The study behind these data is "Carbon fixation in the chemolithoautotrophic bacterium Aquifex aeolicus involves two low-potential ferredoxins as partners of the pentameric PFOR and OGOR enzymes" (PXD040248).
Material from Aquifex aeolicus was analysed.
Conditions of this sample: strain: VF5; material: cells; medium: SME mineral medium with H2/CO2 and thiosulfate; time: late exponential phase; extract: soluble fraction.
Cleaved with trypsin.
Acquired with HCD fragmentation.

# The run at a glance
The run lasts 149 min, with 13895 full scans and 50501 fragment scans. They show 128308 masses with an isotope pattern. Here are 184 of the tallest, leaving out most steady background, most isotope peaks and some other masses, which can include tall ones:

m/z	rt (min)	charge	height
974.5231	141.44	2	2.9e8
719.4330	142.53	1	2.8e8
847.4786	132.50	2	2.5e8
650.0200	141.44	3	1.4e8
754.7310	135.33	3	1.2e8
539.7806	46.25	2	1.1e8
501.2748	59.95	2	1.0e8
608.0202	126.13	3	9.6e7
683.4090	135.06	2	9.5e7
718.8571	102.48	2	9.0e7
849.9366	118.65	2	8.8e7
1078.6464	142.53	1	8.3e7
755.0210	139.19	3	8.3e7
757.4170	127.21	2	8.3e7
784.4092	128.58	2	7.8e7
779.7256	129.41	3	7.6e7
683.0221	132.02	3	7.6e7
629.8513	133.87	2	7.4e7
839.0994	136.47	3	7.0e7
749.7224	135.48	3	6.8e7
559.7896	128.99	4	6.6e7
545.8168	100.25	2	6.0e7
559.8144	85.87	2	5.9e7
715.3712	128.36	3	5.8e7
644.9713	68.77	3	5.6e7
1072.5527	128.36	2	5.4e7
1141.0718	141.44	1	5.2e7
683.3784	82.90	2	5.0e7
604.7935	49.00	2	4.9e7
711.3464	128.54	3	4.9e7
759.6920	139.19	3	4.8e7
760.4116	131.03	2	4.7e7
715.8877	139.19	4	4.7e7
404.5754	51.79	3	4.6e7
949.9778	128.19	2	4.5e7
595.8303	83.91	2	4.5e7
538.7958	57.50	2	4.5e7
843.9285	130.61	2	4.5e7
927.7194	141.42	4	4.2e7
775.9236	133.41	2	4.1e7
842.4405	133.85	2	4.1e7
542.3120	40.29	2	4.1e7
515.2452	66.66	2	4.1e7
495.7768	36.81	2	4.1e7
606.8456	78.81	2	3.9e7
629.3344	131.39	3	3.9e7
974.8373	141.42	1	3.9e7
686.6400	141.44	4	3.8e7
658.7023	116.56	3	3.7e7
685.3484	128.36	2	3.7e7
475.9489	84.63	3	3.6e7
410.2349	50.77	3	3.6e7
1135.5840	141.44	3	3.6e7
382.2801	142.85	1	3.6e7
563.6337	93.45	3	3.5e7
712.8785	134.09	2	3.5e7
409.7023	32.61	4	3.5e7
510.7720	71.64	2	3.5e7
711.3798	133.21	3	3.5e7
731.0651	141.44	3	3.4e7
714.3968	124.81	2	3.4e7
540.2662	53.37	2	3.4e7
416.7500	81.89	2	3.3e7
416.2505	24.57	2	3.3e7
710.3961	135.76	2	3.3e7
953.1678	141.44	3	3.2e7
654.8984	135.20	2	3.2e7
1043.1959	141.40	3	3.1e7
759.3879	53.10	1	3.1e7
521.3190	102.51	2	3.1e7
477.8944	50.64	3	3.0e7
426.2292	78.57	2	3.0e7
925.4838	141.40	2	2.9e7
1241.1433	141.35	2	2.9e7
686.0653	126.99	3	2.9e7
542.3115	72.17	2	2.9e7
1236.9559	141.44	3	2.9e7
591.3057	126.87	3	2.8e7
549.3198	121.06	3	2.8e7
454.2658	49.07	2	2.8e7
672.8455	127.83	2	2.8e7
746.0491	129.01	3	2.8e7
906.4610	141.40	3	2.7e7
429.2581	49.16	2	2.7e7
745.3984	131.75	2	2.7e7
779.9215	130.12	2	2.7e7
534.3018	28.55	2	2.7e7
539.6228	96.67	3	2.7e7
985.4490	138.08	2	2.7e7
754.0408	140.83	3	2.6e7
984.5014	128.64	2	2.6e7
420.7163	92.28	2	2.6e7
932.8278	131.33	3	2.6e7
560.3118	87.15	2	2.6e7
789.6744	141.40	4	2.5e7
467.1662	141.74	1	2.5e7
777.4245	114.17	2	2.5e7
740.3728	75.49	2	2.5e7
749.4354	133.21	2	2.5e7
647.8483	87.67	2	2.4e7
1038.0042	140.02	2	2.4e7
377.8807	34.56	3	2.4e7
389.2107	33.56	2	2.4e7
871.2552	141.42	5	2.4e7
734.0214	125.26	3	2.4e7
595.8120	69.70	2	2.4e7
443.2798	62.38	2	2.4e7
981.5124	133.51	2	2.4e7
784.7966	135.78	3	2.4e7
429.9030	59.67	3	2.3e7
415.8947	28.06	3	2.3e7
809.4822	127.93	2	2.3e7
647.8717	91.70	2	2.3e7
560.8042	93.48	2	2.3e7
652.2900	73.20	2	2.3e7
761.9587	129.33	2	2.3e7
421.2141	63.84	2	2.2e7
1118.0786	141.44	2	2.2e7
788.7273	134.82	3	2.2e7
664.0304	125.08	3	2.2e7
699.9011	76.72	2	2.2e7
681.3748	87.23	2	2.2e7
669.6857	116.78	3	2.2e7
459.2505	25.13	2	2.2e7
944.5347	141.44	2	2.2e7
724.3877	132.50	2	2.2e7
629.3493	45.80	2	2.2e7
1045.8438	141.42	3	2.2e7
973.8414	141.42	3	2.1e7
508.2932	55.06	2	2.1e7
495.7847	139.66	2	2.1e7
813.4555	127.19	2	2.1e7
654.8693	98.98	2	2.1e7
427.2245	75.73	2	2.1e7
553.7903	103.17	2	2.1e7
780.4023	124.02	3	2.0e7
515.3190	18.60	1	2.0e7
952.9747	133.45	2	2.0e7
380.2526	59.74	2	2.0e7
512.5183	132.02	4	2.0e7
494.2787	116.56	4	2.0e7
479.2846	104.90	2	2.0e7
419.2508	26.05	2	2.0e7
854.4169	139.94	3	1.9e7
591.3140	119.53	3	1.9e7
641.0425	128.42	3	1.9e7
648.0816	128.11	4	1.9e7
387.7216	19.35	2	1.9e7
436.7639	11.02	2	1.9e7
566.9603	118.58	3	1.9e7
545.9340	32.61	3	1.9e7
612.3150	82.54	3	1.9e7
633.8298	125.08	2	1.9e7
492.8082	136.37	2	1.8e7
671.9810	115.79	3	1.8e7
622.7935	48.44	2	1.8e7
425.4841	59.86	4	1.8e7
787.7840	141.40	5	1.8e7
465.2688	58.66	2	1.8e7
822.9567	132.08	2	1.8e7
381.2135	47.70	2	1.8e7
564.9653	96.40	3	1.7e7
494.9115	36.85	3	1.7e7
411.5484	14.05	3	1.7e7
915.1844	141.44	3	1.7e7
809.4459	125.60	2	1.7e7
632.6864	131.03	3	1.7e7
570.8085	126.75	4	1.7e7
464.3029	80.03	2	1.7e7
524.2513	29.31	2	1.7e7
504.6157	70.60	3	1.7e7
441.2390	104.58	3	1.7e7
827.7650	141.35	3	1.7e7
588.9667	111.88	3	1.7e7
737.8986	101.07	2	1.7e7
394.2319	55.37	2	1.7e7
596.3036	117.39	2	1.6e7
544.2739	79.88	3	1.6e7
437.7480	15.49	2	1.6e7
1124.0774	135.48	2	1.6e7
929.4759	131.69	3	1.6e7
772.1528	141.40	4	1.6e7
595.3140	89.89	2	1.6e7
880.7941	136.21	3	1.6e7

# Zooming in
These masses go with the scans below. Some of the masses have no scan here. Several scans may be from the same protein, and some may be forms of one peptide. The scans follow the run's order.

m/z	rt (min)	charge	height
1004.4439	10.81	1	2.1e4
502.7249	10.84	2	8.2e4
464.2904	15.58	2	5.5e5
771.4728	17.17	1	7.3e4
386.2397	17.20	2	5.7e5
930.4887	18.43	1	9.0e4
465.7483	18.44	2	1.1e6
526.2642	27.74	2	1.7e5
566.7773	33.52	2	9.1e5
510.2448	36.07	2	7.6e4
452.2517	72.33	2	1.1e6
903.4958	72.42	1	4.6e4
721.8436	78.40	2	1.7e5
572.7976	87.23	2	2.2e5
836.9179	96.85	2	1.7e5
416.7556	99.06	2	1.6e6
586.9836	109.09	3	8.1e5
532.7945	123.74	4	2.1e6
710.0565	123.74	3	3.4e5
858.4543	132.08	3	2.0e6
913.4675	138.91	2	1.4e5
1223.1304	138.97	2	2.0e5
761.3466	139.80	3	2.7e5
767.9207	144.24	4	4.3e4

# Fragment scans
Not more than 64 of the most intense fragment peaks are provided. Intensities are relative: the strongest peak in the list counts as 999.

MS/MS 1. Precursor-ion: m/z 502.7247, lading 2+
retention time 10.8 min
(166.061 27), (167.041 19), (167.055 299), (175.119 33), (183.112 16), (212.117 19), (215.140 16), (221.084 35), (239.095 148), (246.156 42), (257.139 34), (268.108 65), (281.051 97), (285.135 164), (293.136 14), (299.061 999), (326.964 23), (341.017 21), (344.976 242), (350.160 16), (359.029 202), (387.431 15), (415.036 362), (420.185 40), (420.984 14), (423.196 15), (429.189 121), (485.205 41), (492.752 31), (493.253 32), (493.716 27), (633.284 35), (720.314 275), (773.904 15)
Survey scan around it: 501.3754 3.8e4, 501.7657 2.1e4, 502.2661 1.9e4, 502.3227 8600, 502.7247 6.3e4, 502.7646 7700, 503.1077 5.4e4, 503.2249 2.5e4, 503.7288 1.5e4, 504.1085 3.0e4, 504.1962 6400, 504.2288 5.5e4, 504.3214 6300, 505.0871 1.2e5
Annotation: {"y1 +R": 175.119, "y2 +A": 246.156, "y5 +EEE": 633.284, "y6 +S": 720.314, "y7++ +H": 429.189, "b2 +FH": 285.135, "y7-H2O++": 420.185, "a2": 257.139, "p-H2O++": 493.716}
Peptide candidates:
* FHSEEEAR (confidence 0.99)
Source protein: Tyrosine--tRNA ligase (tyrS, O67632)

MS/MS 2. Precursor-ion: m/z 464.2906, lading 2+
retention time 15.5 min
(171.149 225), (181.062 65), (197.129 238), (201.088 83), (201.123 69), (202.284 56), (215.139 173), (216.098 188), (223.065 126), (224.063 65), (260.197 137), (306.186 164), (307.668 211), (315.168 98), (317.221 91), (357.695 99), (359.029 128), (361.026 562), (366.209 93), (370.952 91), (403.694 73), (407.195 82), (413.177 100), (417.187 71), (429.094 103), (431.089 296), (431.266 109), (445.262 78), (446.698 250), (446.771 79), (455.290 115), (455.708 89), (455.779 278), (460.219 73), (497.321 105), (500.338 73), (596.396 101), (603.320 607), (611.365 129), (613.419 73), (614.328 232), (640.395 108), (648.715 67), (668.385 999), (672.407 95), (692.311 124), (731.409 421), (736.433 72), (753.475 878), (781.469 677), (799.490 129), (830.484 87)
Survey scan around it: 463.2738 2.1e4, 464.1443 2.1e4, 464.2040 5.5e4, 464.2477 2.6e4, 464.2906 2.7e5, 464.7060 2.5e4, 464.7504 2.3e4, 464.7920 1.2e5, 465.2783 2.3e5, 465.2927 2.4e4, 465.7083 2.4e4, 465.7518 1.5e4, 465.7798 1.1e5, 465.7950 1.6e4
Annotation: {"y2 +LK": 260.197, "y3 +G": 317.221, "y5 +GG": 431.266, "y7 +IQ": 672.407, "b4": 497.321, "b6 +GG": 611.365, "b6++": 306.186, "b7 +G": 668.385, "b8 +L": 781.469, "a7": 640.395, "a8": 753.475, "p-H2O++": 455.290, "p-NH3++": 455.779}
Peptide candidates:
* RVIQGGGLK (confidence 0.98)
Source protein: Tyrosine--tRNA ligase (tyrS, O67632)

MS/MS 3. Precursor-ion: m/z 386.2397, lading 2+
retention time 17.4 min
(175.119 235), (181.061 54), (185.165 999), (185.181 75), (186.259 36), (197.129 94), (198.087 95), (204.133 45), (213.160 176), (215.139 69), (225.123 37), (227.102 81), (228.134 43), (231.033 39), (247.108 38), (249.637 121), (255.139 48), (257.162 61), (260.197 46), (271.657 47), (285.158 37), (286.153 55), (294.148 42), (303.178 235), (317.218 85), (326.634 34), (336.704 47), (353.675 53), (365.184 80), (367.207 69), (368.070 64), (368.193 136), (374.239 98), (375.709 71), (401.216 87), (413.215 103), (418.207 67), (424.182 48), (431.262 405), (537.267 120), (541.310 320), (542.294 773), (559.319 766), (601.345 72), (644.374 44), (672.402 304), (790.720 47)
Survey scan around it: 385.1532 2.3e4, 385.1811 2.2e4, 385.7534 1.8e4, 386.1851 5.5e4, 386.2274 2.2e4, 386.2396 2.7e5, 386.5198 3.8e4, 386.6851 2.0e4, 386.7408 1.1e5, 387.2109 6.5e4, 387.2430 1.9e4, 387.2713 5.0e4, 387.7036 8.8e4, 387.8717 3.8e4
Relative to scan 2, this peptide measures about 156.10 Da lighter. Recurring here: that scan's y2, y3, y5 and y7.
Annotation: {"y2 +LK": 260.197, "y3 +G": 317.218, "y4 +G": 374.239, "y5 +G": 431.262, "y6 +Q": 559.319, "y7 +I": 672.402, "y7++": 336.704, "b2 +VI": 213.160, "y6-NH3": 542.294, "a2": 185.165, "internal-GGL": 228.134, "internal-GGGL": 285.158}
Peptide candidates:
* VIQGGGLK (confidence 0.99)
Source protein: Tyrosine--tRNA ligase (tyrS, O67632)

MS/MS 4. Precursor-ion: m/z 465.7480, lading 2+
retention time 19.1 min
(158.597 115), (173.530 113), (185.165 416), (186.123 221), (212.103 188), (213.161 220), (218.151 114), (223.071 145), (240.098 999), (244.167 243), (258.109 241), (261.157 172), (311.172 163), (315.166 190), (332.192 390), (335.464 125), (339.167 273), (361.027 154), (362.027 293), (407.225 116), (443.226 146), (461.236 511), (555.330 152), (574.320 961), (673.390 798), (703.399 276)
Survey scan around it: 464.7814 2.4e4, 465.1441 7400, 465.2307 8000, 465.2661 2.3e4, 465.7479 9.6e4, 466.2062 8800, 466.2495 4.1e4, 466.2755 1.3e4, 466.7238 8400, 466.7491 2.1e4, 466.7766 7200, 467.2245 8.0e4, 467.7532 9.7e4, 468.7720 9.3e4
Annotation: {"y2 +AK": 218.151, "y3 +N": 332.192, "y4 +E": 461.236, "y5 +L": 574.320, "y6 +V": 673.390, "b2 +EQ": 258.109, "y3-NH3": 315.166, "y4-H2O": 443.226, "b2-H2O": 240.098, "b3-H2O": 339.167, "internal-VL-CO": 185.165, "internal-VL": 213.161}
Peptide candidates:
* EQVLENAK (confidence 0.99)
Source protein: Tyrosine--tRNA ligase (tyrS, O67632)

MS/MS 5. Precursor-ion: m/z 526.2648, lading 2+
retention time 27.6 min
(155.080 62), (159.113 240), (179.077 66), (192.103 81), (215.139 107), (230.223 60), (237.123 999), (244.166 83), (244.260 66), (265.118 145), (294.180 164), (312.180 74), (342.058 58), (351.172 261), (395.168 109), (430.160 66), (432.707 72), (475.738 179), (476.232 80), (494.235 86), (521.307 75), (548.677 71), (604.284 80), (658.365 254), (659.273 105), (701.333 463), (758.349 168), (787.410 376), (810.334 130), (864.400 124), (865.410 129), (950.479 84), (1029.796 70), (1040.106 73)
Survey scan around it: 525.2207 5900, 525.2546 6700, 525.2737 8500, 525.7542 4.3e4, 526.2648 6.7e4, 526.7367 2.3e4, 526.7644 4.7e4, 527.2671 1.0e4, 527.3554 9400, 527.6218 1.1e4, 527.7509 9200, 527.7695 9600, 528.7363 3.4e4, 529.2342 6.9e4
Annotation: {"y2 +FK": 294.180, "y4 +QV": 521.307, "y5 +H": 658.365, "y6 +E": 787.410, "y7 +Y": 950.479, "y7++": 475.738, "b2 +TY": 265.118, "b5 +EHQ": 659.273, "b6 +V": 758.349, "a2": 237.123, "internal-EHQ": 395.168, "internal-EHQV": 494.235}
Peptide candidates:
* TYEHQVFK (confidence 0.99)
Source protein: Tyrosine--tRNA ligase (tyrS, O67632)

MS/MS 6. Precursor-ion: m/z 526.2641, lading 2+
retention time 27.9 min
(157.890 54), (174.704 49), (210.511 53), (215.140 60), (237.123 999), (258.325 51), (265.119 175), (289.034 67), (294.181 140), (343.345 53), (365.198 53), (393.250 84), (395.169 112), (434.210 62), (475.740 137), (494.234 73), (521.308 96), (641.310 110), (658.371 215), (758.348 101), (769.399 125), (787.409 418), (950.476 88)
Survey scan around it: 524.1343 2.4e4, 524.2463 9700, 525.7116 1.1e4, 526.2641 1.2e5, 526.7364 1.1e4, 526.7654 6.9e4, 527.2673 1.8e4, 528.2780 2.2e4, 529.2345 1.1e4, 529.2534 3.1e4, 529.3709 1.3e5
Same precursor as scan 5 and at about the same time. The peaks in common include scan 5's b2, b6, y2, y4, y5, y6, y7 and y7++.
Annotation: {"y2 +FK": 294.181, "y3 +V": 393.250, "y4 +Q": 521.308, "y5 +H": 658.371, "y6 +E": 787.409, "y7 +Y": 950.476, "y7++": 475.740, "b2 +TY": 265.119, "b6": 758.348, "y6-H2O": 769.399, "a2": 237.123, "internal-EHQ": 395.169, "internal-EHQV": 494.234}
Peptide candidates:
* TYEHQVFK (confidence 0.99)
Source protein: Tyrosine--tRNA ligase (tyrS, O67632)

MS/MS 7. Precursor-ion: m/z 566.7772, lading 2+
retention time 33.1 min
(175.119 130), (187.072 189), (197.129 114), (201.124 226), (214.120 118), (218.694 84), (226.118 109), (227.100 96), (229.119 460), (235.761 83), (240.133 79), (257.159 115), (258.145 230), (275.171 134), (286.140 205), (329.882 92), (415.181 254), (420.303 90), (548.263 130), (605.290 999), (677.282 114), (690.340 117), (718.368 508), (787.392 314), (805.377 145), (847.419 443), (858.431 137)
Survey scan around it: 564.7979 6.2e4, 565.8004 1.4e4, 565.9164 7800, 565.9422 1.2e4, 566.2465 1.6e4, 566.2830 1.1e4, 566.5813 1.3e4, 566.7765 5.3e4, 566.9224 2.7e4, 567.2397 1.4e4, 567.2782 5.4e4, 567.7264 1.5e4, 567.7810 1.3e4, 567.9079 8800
Annotation: {"y2 +QK": 275.171, "y5 +GTD": 548.263, "y6 +G": 605.290, "y7 +I": 718.368, "y8 +E": 847.419, "b2 +AD": 187.072, "b3 +V": 286.140, "b4 +E": 415.181, "y2-H2O": 257.159, "a3": 258.145, "internal-VE-CO": 201.124, "internal-VE": 229.119}
Peptide candidates:
* ADVEIGGTDQK (confidence 0.90)
* ADVELGGTDQK (confidence 0.10)
Source protein: Tyrosine--tRNA ligase (tyrS, O67632)

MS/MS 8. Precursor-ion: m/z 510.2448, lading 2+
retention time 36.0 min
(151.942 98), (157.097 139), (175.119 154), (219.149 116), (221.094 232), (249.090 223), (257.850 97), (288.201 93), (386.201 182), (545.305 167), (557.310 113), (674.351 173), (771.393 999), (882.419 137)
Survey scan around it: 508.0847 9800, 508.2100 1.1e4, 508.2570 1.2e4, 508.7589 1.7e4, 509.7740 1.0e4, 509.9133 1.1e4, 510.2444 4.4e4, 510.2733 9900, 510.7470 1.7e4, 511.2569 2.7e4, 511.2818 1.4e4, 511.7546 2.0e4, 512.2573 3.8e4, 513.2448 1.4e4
Annotation: {"y1 +R": 175.119, "y2 +L": 288.201, "y4 +EQ": 545.305, "y5 +E": 674.351, "y6 +P": 771.393, "y6++": 386.201, "b2 +M(ox)T": 249.090, "a2": 221.094}
Peptide candidates:
* M(ox)TPEEQLR (confidence 0.99)
Source protein: Tyrosine--tRNA ligase (tyrS, O67632)

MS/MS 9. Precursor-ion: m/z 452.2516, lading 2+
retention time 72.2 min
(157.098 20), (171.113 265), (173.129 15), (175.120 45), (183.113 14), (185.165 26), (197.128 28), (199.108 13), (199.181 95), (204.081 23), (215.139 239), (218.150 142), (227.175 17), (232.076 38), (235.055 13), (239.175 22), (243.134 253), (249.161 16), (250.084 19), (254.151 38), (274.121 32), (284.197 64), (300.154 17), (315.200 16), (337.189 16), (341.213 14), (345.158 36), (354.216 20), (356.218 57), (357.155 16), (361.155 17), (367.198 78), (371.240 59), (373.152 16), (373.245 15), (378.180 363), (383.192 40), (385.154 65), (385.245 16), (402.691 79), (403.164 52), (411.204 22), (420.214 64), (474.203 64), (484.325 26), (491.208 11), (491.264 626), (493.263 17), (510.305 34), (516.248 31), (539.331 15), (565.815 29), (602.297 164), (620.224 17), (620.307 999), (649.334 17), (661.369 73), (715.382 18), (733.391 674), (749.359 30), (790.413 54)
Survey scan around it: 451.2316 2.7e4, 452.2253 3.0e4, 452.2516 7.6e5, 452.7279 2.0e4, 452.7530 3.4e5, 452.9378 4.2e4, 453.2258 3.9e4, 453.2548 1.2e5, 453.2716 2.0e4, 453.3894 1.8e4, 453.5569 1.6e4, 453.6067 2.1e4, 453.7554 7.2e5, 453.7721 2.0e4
Annotation: {"y2 +AK": 218.150, "y3 +C(cam)": 378.180, "y4 +L": 491.264, "y5 +E": 620.307, "y6 +I": 733.391, "y6++": 367.198, "b2 +GL": 171.113, "b3 +I": 284.197, "y3-NH3": 361.155, "y5-H2O": 602.297, "y6-H2O": 715.382, "internal-LI-CO": 199.181, "internal-C(cam)A-CO": 204.081, "internal-IE-CO": 215.139, "internal-LI": 227.175, "internal-C(cam)A": 232.076, "internal-IE": 243.134, "internal-LC(cam)": 274.121, "internal-LC(cam)A": 345.158, "internal-LIE": 356.218, "internal-ELC(cam)-H2O": 385.154, "internal-ELC(cam)": 403.164, "internal-ELC(cam)A": 474.203, "internal-IELC(cam)": 516.248}
Peptide candidates:
* GLIELC(cam)AK (confidence 0.99)
Source protein: Tyrosine--tRNA ligase (tyrS, O67632)

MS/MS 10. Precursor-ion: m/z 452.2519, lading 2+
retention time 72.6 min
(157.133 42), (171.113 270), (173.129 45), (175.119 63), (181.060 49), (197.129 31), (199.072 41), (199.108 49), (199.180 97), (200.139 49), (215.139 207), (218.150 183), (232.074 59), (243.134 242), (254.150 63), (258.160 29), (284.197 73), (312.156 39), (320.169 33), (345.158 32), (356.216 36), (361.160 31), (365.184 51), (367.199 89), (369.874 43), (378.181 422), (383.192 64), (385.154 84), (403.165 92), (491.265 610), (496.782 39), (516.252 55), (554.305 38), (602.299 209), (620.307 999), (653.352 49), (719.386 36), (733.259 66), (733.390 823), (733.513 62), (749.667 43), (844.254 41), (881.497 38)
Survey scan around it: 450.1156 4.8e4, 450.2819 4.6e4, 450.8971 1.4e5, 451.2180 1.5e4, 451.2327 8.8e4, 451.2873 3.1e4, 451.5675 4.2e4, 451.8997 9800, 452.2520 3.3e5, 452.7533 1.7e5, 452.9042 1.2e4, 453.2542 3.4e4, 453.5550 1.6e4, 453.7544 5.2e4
The same precursor as scan 9 and at about the same time. The peaks in common include that scan's b2, b3, y2, y3, y4, y5, y6 and y6++.
Annotation: {"y2 +AK": 218.150, "y3 +C(cam)": 378.181, "y4 +L": 491.265, "y5 +E": 620.307, "y6 +I": 733.390, "y6++": 367.199, "b2 +GL": 171.113, "b3 +I": 284.197, "y2-H2O": 200.139, "y5-H2O": 602.299, "internal-IE-CO": 215.139, "internal-C(cam)A": 232.074, "internal-IE": 243.134, "internal-LC(cam)A": 345.158, "internal-LIE": 356.216, "internal-ELC(cam)-H2O": 385.154, "internal-ELC(cam)": 403.165, "internal-IELC(cam)": 516.252}
Peptide candidates:
* GLIELC(cam)AK (confidence 0.99)
Source protein: Tyrosine--tRNA ligase (tyrS, O67632)

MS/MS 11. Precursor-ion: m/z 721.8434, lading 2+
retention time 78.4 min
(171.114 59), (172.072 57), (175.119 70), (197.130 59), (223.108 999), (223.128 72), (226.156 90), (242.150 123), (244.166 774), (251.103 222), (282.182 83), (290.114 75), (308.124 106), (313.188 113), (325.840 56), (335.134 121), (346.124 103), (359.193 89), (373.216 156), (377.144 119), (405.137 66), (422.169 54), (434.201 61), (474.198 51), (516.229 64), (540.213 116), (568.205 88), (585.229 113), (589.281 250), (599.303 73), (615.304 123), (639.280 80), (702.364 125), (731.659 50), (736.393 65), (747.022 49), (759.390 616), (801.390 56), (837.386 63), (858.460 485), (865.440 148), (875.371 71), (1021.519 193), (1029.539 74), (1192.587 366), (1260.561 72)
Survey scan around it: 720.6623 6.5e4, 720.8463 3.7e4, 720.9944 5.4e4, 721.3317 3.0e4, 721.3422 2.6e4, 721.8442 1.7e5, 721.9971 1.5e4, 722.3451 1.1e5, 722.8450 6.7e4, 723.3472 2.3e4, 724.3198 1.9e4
Annotation: {"y2 +PK": 244.166, "y3 +D": 359.193, "y5 +TE": 589.281, "y6 +I": 702.364, "y7 +G": 759.390, "y8 +V": 858.460, "y9 +Y": 1021.519, "y11 +GN": 1192.587, "b2 +SY": 251.103, "b3 +G": 308.124, "b4 +N": 422.169, "b5 +Y": 585.229, "y2-H2O": 226.156, "b3-H2O": 290.114, "b4-NH3": 405.137, "b5-NH3": 568.205, "b8-NH3": 837.386, "a2": 223.108, "internal-GI": 171.114, "internal-GN": 172.072, "internal-YGN": 335.134, "internal-TED": 346.124, "internal-GNYV": 434.201}
Peptide candidates:
* SYGNYVGITEDPK (confidence 0.99)
Source protein: Tyrosine--tRNA ligase (tyrS, O67632)

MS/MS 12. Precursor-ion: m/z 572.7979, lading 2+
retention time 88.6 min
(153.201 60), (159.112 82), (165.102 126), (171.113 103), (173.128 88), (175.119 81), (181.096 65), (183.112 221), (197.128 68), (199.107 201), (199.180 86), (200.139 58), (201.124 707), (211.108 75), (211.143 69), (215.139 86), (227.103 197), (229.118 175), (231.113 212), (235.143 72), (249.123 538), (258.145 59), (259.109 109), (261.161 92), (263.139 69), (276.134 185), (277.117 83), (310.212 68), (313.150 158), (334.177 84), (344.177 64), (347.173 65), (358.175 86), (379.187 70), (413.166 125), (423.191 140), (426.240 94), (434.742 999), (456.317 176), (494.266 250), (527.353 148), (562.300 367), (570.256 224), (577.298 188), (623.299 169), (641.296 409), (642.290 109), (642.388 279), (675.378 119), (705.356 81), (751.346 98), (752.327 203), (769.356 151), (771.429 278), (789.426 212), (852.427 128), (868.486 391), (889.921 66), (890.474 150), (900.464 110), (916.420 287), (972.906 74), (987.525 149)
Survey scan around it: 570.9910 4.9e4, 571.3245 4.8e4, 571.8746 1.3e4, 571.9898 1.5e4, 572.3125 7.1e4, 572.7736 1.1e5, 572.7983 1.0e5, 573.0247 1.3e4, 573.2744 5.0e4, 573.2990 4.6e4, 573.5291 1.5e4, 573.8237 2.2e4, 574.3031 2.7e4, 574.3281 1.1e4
Annotation: {"y4": 456.317, "y5 +A": 527.353, "y6 +D": 642.388, "y7 +E": 771.429, "y8 +P": 868.486, "y8++": 434.742, "b2 +EF": 277.117, "b2-H2O": 259.109, "a2": 249.123, "internal-PLV": 310.212, "internal-PEDA": 413.166, "internal-PEDAPL": 623.299}
Peptide candidates:
* EFPEDAPLVK (confidence 0.99)
Source protein: Tyrosine--tRNA ligase (tyrS, O67632)
Looks chimeric with: EVFQAFM(ox)EK [z=2] - b2 229.118, y3 423.191, y4 570.256, y5 641.296, y6 769.356, y7 916.420

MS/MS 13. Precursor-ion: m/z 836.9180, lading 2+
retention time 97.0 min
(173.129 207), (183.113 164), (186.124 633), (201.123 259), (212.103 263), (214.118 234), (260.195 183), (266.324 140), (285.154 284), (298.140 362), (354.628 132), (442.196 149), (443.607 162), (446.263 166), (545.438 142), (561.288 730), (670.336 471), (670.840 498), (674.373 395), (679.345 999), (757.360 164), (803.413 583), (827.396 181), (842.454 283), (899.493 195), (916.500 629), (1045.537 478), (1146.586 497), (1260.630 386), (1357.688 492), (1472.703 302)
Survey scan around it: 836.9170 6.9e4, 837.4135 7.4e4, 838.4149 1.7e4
Annotation: {"y2 +LK": 260.195, "y4 +GE": 446.263, "y5 +N(deam)": 561.288, "y6 +I": 674.373, "y7 +E": 803.413, "y8 +I": 916.500, "y9 +E": 1045.537, "y10 +T": 1146.586, "y11 +N": 1260.630, "y12 +P": 1357.688, "y12++": 679.345, "y13 +D": 1472.703, "b2 +VT": 201.123, "y12-H2O++": 670.336, "y12-NH3++": 670.840, "b2-H2O": 183.113, "b3-H2O": 298.140, "a2": 173.129, "internal-PN": 212.103, "internal-PNTE": 442.196}
Peptide candidates:
* VTDPNTEIEIN(deam)GELK (confidence 0.99)
Source protein: Tyrosine--tRNA ligase (tyrS, O67632)

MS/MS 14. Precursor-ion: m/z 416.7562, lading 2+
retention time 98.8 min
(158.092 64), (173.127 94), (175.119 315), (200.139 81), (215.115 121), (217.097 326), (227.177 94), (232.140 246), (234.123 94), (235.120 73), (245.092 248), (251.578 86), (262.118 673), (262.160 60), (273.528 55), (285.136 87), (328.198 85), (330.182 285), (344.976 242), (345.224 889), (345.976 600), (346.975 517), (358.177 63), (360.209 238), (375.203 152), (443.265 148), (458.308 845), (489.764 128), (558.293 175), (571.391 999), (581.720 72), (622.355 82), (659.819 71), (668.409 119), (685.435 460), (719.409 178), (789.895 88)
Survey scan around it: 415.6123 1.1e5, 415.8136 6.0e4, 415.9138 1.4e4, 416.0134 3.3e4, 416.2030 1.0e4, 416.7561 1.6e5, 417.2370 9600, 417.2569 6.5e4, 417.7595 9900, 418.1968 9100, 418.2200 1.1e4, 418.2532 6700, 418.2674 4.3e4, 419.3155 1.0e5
Annotation: {"y1 +R": 175.119, "y2 +G": 232.140, "y3 +I": 345.224, "y4 +L": 458.308, "y5 +L": 571.391, "y6 +N": 685.435, "b2 +FN": 262.118, "b3 +L": 375.203, "y1-NH3": 158.092, "y2-NH3": 215.115, "y3-NH3": 328.198, "y6-NH3": 668.409, "b2-NH3": 245.092, "b3-NH3": 358.177, "a2": 234.123, "internal-LL": 227.177}
Peptide candidates:
* FNLLIGR (confidence 0.99)
Source protein: Tyrosine--tRNA ligase (tyrS, O67632)

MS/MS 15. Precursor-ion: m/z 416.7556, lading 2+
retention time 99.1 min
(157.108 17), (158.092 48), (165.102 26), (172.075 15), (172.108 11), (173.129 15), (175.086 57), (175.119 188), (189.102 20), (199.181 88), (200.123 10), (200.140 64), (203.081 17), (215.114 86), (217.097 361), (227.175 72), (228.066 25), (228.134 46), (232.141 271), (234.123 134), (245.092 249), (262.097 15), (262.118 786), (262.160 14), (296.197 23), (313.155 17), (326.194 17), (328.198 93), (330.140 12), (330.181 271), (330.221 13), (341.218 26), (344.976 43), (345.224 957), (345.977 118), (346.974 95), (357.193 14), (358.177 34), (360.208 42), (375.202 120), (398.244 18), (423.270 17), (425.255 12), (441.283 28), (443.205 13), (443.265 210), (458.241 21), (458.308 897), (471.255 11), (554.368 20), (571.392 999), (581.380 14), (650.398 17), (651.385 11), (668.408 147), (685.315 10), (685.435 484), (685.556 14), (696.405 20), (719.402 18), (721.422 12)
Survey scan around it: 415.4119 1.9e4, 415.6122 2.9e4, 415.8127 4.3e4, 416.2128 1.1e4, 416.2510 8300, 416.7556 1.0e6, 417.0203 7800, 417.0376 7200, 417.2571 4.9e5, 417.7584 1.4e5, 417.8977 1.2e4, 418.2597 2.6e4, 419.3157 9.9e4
The same precursor as scan 14 and at about the same time. Recurring here: scan 14's b2, b3, y1, y2, y3, y4, y5 and y6.
Annotation: {"y1 +R": 175.119, "y2 +G": 232.141, "y3 +I": 345.224, "y4 +L": 458.308, "y5 +L": 571.392, "y6 +N": 685.435, "b2 +FN": 262.118, "b3 +L": 375.202, "y1-H2O": 157.108, "y1-NH3": 158.092, "y2-NH3": 215.114, "y3-NH3": 328.198, "y4-NH3": 441.283, "y5-NH3": 554.368, "y6-NH3": 668.408, "b2-NH3": 245.092, "b3-H2O": 357.193, "b3-NH3": 358.177, "b4-NH3": 471.255, "a2": 234.123, "internal-LL-CO": 199.181, "internal-NL-CO": 200.140, "internal-LL": 227.175, "internal-NL": 228.134, "internal-NLL": 341.218}
Peptide candidates:
* FNLLIGR (confidence 0.99)
Source protein: Tyrosine--tRNA ligase (tyrS, O67632)

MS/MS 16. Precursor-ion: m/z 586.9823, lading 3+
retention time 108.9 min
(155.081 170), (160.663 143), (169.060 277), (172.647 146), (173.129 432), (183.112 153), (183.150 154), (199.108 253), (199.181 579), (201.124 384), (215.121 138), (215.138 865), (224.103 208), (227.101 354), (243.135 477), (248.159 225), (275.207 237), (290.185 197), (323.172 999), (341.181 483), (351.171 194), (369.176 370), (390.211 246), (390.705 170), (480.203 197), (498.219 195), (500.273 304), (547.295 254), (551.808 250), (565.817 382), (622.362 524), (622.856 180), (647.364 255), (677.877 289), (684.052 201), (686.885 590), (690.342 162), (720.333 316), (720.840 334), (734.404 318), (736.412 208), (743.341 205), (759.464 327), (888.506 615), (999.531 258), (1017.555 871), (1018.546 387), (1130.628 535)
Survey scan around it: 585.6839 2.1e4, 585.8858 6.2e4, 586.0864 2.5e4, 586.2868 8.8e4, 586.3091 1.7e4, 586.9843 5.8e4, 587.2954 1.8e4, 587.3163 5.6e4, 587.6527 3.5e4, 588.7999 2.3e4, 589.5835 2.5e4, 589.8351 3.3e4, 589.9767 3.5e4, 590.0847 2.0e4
Annotation: {"y2 +KK": 275.207, "y6": 759.464, "y7 +E": 888.506, "y8 +E": 1017.555, "y9 +I": 1130.628, "y9++": 565.817, "y10++ +I": 622.362, "y11++ +E": 686.885, "y12++ +V": 736.412, "y8-H2O": 999.531, "y8-H2O++": 500.273, "y11-H2O++": 677.877, "b2-H2O": 169.060, "b4-H2O": 369.176, "b5-H2O": 498.219}
Peptide candidates:
* EGTVEIIEEEELLKK (confidence 0.99)
Source protein: Tyrosine--tRNA ligase (tyrS, O67632)

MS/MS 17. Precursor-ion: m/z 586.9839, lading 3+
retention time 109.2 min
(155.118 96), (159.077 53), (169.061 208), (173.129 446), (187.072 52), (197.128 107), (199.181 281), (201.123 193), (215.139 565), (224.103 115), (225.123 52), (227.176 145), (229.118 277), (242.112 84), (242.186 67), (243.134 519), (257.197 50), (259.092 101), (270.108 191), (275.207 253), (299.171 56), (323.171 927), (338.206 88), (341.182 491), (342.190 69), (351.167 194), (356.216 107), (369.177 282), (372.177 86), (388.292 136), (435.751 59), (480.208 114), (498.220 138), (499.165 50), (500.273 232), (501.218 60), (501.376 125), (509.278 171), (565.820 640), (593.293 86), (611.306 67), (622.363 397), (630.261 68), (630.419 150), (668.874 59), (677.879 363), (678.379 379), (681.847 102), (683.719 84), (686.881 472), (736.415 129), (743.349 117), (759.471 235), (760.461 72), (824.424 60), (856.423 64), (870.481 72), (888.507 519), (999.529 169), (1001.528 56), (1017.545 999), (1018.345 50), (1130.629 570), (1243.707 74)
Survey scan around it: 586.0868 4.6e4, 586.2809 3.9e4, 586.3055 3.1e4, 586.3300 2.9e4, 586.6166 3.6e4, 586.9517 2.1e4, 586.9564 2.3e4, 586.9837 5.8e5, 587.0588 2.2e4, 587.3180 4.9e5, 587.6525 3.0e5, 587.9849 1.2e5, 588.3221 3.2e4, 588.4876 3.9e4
Same precursor as scan 16 and at about the same time. The peaks in common include that scan's y6, y7, y8, y9, y9++, y10++, y11++ and y12++.
Annotation: {"y2 +KK": 275.207, "y3 +L": 388.292, "y4 +L": 501.376, "y5 +E": 630.419, "y6 +E": 759.471, "y7 +E": 888.507, "y8 +E": 1017.545, "y8++": 509.278, "y9 +I": 1130.629, "y9++": 565.820, "y10 +I": 1243.707, "y10++": 622.363, "y11++ +E": 686.881, "y12++ +V": 736.415, "b2 +EG": 187.072, "y2-H2O": 257.197, "y7-H2O++": 435.751, "y8-H2O": 999.529, "y8-H2O++": 500.273, "y11-H2O++": 677.879, "b2-H2O": 169.061, "b3-H2O": 270.108, "b4-H2O": 369.177, "b5-H2O": 498.220, "b6-H2O": 611.306, "a2": 159.077, "internal-TV-CO": 173.129, "internal-II-CO": 199.181, "internal-TV": 201.123, "internal-EI-CO": 215.139, "internal-EI-H2O": 225.123, "internal-II": 227.176, "internal-VE": 229.118, "internal-LK": 242.186, "internal-EI": 243.134, "internal-EE": 259.092, "internal-EII-H2O": 338.206, "internal-EII": 356.216, "internal-IEE": 372.177, "internal-IEEE": 501.218, "y11-H2O++ M+1": 678.379}
Peptide candidates:
* EGTVEIIEEEELLKK (confidence 0.99)
Source protein: Tyrosine--tRNA ligase (tyrS, O67632)

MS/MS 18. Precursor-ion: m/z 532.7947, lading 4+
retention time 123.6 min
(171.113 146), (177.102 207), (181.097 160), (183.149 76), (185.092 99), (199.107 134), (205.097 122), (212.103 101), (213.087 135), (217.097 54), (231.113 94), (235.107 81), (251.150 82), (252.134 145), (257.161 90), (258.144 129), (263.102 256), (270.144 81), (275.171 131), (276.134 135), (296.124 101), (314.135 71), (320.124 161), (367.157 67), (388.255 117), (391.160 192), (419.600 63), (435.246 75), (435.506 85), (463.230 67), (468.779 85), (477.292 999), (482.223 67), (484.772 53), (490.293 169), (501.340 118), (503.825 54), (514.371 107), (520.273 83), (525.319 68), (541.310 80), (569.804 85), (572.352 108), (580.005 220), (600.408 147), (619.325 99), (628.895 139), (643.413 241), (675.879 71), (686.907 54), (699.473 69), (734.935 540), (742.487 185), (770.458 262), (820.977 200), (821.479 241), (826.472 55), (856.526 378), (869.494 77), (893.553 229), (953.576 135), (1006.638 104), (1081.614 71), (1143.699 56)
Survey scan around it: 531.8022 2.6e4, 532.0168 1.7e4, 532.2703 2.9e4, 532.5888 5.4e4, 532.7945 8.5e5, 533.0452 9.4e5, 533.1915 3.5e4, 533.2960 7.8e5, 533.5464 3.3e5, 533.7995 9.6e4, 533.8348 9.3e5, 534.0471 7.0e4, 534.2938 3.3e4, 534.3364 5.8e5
Annotation: {"y2 +QK": 275.171, "y3 +L": 388.255, "y4 +L": 501.340, "y5 +V": 600.408, "y6 +V": 699.473, "y8 +GH": 893.553, "y9 +L": 1006.638, "y9++": 503.825, "y10 +H": 1143.699, "y10++": 572.352, "y11++ +L": 628.895, "y11+++": 419.600, "y13++ +PD": 734.935, "y13+++": 490.293, "y14++ +A": 770.458, "y15++ +T": 820.977, "y16+++ +P": 580.005, "b3 +AGF": 276.134, "b4 +D": 391.160, "y2-H2O": 257.161, "y2-NH3": 258.144, "internal-PTA-H2O": 252.134, "internal-PTA": 270.144, "internal-DPT-H2O": 296.124, "internal-DPT": 314.135, "internal-GFD": 320.124, "internal-PDLH": 463.230, "internal-PTAPD": 482.223, "y15++ M+1": 821.479}
Peptide candidates:
* AGFDPTAPDLHLGHVVLLQK (confidence 0.99)
Source protein: Tyrosine--tRNA ligase (tyrS, O67632)

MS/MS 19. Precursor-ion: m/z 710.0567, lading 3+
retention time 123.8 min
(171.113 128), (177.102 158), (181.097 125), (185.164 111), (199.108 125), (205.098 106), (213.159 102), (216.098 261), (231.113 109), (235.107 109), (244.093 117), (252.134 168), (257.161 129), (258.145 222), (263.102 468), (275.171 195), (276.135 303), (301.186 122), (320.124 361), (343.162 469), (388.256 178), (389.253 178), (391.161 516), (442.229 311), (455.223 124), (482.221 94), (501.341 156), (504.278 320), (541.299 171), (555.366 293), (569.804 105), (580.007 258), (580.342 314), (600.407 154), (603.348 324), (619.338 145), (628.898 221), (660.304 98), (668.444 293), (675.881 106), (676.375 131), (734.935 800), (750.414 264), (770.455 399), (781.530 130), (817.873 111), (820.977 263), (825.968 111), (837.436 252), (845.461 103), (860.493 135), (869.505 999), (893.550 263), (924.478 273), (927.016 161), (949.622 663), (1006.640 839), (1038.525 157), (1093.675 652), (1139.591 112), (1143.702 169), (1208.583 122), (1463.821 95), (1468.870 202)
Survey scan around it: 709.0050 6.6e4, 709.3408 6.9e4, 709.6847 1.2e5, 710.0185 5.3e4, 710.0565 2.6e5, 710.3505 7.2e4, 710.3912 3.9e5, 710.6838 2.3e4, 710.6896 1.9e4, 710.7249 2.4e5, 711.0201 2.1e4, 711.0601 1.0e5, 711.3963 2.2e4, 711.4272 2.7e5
Same neutral mass as scan 18, in a different charge state and at about the same time. Recurring here: scan 18's y5, y8, y9, y10, y11++, y13++, y14++ and y15++.
Annotation: {"y2 +QK": 275.171, "y3 +L": 388.256, "y4 +L": 501.341, "y5 +V": 600.407, "y8 +GHV": 893.550, "y9 +L": 1006.640, "y10 +H": 1143.702, "y11++ +L": 628.898, "y13 +PD": 1468.870, "y13++": 734.935, "y14++ +A": 770.455, "y15++ +T": 820.977, "y16++ +P": 869.505, "y17++ +D": 927.016, "b3 +AGF": 276.135, "b4 +D": 391.161, "b7 +PTA": 660.304, "y2-H2O": 257.161, "y2-NH3": 258.145, "y16-H2O++": 860.493, "internal-LG": 171.113, "internal-GF-CO": 177.102, "internal-PT-H2O": 181.097, "internal-VL-CO": 185.164, "internal-PT": 199.108, "internal-GF": 205.098, "internal-VL": 213.159, "internal-FD-CO": 235.107, "internal-FD": 263.102, "internal-GFD": 320.124}
Peptide candidates:
* AGFDPTAPDLHLGHVVLLQK (confidence 0.99)
Source protein: Tyrosine--tRNA ligase (tyrS, O67632)

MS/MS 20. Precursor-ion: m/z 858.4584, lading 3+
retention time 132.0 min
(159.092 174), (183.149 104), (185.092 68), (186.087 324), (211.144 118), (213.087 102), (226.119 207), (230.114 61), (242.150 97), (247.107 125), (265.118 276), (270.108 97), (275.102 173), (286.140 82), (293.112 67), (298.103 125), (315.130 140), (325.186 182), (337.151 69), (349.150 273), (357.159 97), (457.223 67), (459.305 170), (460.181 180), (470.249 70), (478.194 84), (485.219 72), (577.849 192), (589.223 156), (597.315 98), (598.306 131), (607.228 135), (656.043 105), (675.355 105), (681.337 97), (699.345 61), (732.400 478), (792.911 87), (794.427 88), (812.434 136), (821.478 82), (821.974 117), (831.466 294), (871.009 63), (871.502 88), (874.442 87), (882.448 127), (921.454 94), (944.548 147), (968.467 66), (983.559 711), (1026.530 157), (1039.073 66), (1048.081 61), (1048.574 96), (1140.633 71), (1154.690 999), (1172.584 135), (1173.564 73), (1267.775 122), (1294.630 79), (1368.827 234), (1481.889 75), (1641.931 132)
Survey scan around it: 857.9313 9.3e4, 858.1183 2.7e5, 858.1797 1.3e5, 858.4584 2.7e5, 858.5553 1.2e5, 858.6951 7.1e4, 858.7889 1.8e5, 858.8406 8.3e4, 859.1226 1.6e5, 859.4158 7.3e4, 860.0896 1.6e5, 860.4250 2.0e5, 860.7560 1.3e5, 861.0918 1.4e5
Annotation: {"y4": 459.305, "y7 +GTD": 732.400, "y8 +V": 831.466, "y9 +L": 944.548, "y11 +PL": 1154.690, "y11++": 577.849, "y12 +L": 1267.775, "y13 +T": 1368.827, "y14 +I": 1481.889, "y15 +C(cam)": 1641.931, "y15++": 821.478, "y16++ +V": 871.009, "y18++ +PQ": 983.559, "y19++ +E": 1048.081, "y21++ +GQ": 1140.633, "b2 +EY": 293.112, "b4 +GQ": 478.194, "b5 +E": 607.228, "y19-H2O++": 1039.073, "b2-H2O": 275.102, "b4-H2O": 460.181, "b5-H2O": 589.223, "a2": 265.118, "internal-LP-CO": 183.149, "internal-GQ": 186.087, "internal-LP": 211.144, "internal-PQ": 226.119, "internal-GQE": 315.130, "internal-PQV": 325.186, "internal-YGQ": 349.150, "internal-PQVC(cam)": 485.219, "internal-PQVC(cam)I": 598.306, "internal-PQVC(cam)IT": 699.345, "y15++ M+1": 821.974, "y19++ M+1": 1048.574}
Peptide candidates:
* EYGQEPQVC(cam)ITLPLLVGTDGVRK as its M+1 isotope (confidence 0.90)
Source protein: Tyrosine--tRNA ligase (tyrS, O67632)

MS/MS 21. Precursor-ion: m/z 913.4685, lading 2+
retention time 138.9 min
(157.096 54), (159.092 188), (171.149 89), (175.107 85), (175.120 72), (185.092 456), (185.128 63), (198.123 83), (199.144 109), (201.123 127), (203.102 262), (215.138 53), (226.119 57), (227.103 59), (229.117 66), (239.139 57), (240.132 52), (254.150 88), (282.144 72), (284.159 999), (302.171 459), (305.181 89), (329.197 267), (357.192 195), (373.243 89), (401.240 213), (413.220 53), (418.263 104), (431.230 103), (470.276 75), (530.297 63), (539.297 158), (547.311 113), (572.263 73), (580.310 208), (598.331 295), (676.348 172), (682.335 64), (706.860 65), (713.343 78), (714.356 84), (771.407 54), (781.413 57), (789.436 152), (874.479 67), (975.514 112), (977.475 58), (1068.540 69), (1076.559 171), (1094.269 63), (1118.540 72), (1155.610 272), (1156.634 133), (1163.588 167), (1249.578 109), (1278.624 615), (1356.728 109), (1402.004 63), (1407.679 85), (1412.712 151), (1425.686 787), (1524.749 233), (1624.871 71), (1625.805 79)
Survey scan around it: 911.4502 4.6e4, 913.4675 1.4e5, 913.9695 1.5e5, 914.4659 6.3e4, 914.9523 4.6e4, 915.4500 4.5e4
Annotation: {"y3 +GTK": 305.181, "y4 +L": 418.263, "y5 +E": 547.311, "y6 +E": 676.348, "y7 +L": 789.436, "y8 +W": 975.514, "y9 +T": 1076.559, "y10 +S": 1163.588, "y11 +N(deam)": 1278.624, "y12 +F": 1425.686, "y12++": 713.343, "y13 +V": 1524.749, "b2 +TT": 203.102, "b3 +V": 302.171, "b4 +V": 401.240, "y12-H2O": 1407.679, "b2-H2O": 185.092, "b3-H2O": 284.159, "b5-H2O": 530.297, "a2": 175.107, "a4": 373.243, "internal-VV-CO": 171.149, "internal-VV": 199.144, "internal-TV": 201.123, "imm W": 159.092}
Peptide candidates:
* TTVVFN(deam)STWLEELGTK (confidence 0.99)
Source protein: Tyrosine--tRNA ligase (tyrS, O67632)

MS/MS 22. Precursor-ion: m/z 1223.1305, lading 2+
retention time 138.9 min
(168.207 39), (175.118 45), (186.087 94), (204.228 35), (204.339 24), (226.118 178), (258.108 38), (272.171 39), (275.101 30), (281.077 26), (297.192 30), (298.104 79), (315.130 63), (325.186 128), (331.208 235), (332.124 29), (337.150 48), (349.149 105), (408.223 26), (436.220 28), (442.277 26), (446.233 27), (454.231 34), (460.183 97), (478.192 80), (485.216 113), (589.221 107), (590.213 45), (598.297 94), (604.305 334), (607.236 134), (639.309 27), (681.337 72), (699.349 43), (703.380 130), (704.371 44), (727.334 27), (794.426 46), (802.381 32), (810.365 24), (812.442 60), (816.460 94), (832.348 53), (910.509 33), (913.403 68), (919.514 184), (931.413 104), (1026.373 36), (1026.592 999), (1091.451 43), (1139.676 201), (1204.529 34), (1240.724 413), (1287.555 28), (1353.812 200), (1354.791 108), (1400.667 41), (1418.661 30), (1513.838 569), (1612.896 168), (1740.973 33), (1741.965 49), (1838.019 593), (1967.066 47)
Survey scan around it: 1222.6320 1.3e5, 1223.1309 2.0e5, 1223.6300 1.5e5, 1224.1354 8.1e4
Annotation: {"y1 +R": 175.118, "y3 +GV": 331.208, "y4 +D": 446.233, "y6 +GT": 604.305, "y7 +V": 703.380, "y8 +L": 816.460, "y10 +PL": 1026.592, "y11 +L": 1139.676, "y12 +T": 1240.724, "y13 +I": 1353.812, "y14 +C(cam)": 1513.838, "y15 +V": 1612.896, "y16 +Q": 1740.973, "y17 +P": 1838.019, "y17++": 919.514, "y18 +E": 1967.066, "b4": 478.192, "b5 +E": 607.236, "b7 +PQ": 832.348, "b8 +V": 931.413, "b9 +C(cam)": 1091.451, "b10 +I": 1204.529, "b12 +TL": 1418.661, "y17-H2O++": 910.509, "b2-H2O": 275.101, "b3-H2O": 332.124, "b4-H2O": 460.183, "b5-H2O": 589.221, "b5-NH3": 590.213, "b8-H2O": 913.403, "b11-H2O": 1287.555, "internal-GQ": 186.087, "internal-PQ": 226.118, "internal-QE": 258.108, "internal-GQE": 315.130, "internal-PQV": 325.186, "internal-YGQ": 349.149, "internal-EPQV": 454.231, "internal-PQVC(cam)": 485.216, "internal-PQVC(cam)I": 598.297, "internal-PQVC(cam)IT": 699.349, "y16 M+1": 1741.965}
Peptide candidates:
* EYGQEPQVC(cam)ITLPLLVGTDGVR as its M+1 isotope (confidence 0.99)
Source protein: Tyrosine--tRNA ligase (tyrS, O67632)

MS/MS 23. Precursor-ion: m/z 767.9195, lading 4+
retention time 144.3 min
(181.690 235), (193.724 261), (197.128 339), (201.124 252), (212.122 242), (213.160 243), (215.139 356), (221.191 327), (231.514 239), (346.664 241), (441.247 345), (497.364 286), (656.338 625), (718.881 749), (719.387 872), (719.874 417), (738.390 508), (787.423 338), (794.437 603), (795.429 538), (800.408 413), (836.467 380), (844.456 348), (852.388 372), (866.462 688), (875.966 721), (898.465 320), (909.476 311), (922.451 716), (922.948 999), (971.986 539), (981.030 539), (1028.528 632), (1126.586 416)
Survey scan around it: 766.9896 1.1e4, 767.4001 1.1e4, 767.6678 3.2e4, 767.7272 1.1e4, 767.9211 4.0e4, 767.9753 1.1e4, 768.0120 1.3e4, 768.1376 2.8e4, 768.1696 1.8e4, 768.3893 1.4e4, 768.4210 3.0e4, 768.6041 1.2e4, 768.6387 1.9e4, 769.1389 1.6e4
Annotation: {"y7": 795.429, "y8 +A": 866.462, "b13++": 794.437, "b14++ +Y": 875.966, "b16++ +PL": 981.030}
Peptide candidates:
* FKEGIPIYIHEFIYPLLQAYDSVAIK as its M+1 isotope (confidence 0.60)
Source protein: Tyrosine--tRNA ligase (tyrS, O67632), if the peptide is right

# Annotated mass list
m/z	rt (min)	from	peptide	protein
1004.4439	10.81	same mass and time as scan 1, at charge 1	FHSEEEAR	tyrS
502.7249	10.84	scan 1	FHSEEEAR	tyrS
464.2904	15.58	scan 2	RVIQGGGLK	tyrS
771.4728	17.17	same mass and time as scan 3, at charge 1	VIQGGGLK	tyrS
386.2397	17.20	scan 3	VIQGGGLK	tyrS
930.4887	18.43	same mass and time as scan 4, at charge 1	EQVLENAK	tyrS
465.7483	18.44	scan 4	EQVLENAK	tyrS
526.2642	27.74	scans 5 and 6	TYEHQVFK	tyrS
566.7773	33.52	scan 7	ADVEIGGTDQK	tyrS
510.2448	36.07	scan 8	M(ox)TPEEQLR	tyrS
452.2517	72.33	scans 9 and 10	GLIELC(cam)AK	tyrS
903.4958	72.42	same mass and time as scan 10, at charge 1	GLIELC(cam)AK	tyrS
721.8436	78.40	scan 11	SYGNYVGITEDPK	tyrS
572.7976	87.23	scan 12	EFPEDAPLVK	tyrS
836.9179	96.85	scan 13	VTDPNTEIEIN(deam)GELK	tyrS
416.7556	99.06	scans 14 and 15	FNLLIGR	tyrS
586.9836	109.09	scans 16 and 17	EGTVEIIEEEELLKK	tyrS
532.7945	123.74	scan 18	AGFDPTAPDLHLGHVVLLQK	tyrS
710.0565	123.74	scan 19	AGFDPTAPDLHLGHVVLLQK	tyrS
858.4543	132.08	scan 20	EYGQEPQVC(cam)ITLPLLVGTDGVRK as its M+1 isotope	tyrS
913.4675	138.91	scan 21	TTVVFN(deam)STWLEELGTK	tyrS
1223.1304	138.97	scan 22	EYGQEPQVC(cam)ITLPLLVGTDGVR as its M+1 isotope	tyrS
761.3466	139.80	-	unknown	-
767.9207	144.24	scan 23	FKEGIPIYIHEFIYPLLQAYDSVAIK as its M+1 isotope (uncertain)	tyrS, if the peptide is right

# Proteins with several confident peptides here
- Scans 1, 2, 3, 4, 5, 6, 7, 8, 9, 10, 11, 12, 13, 14, 15, 16, 17, 18, 19, 20, 21 and 22: 17 peptides of Tyrosine--tRNA ligase (tyrS, O67632). These scans cover residues 1-8, 12-26, 37-56, 94-109, 116-139, 181-198, 203-225, 229-241, 294-301, 315-324, 350-358 and 364-378 of its 392 residues. Scan 23 may belong here too.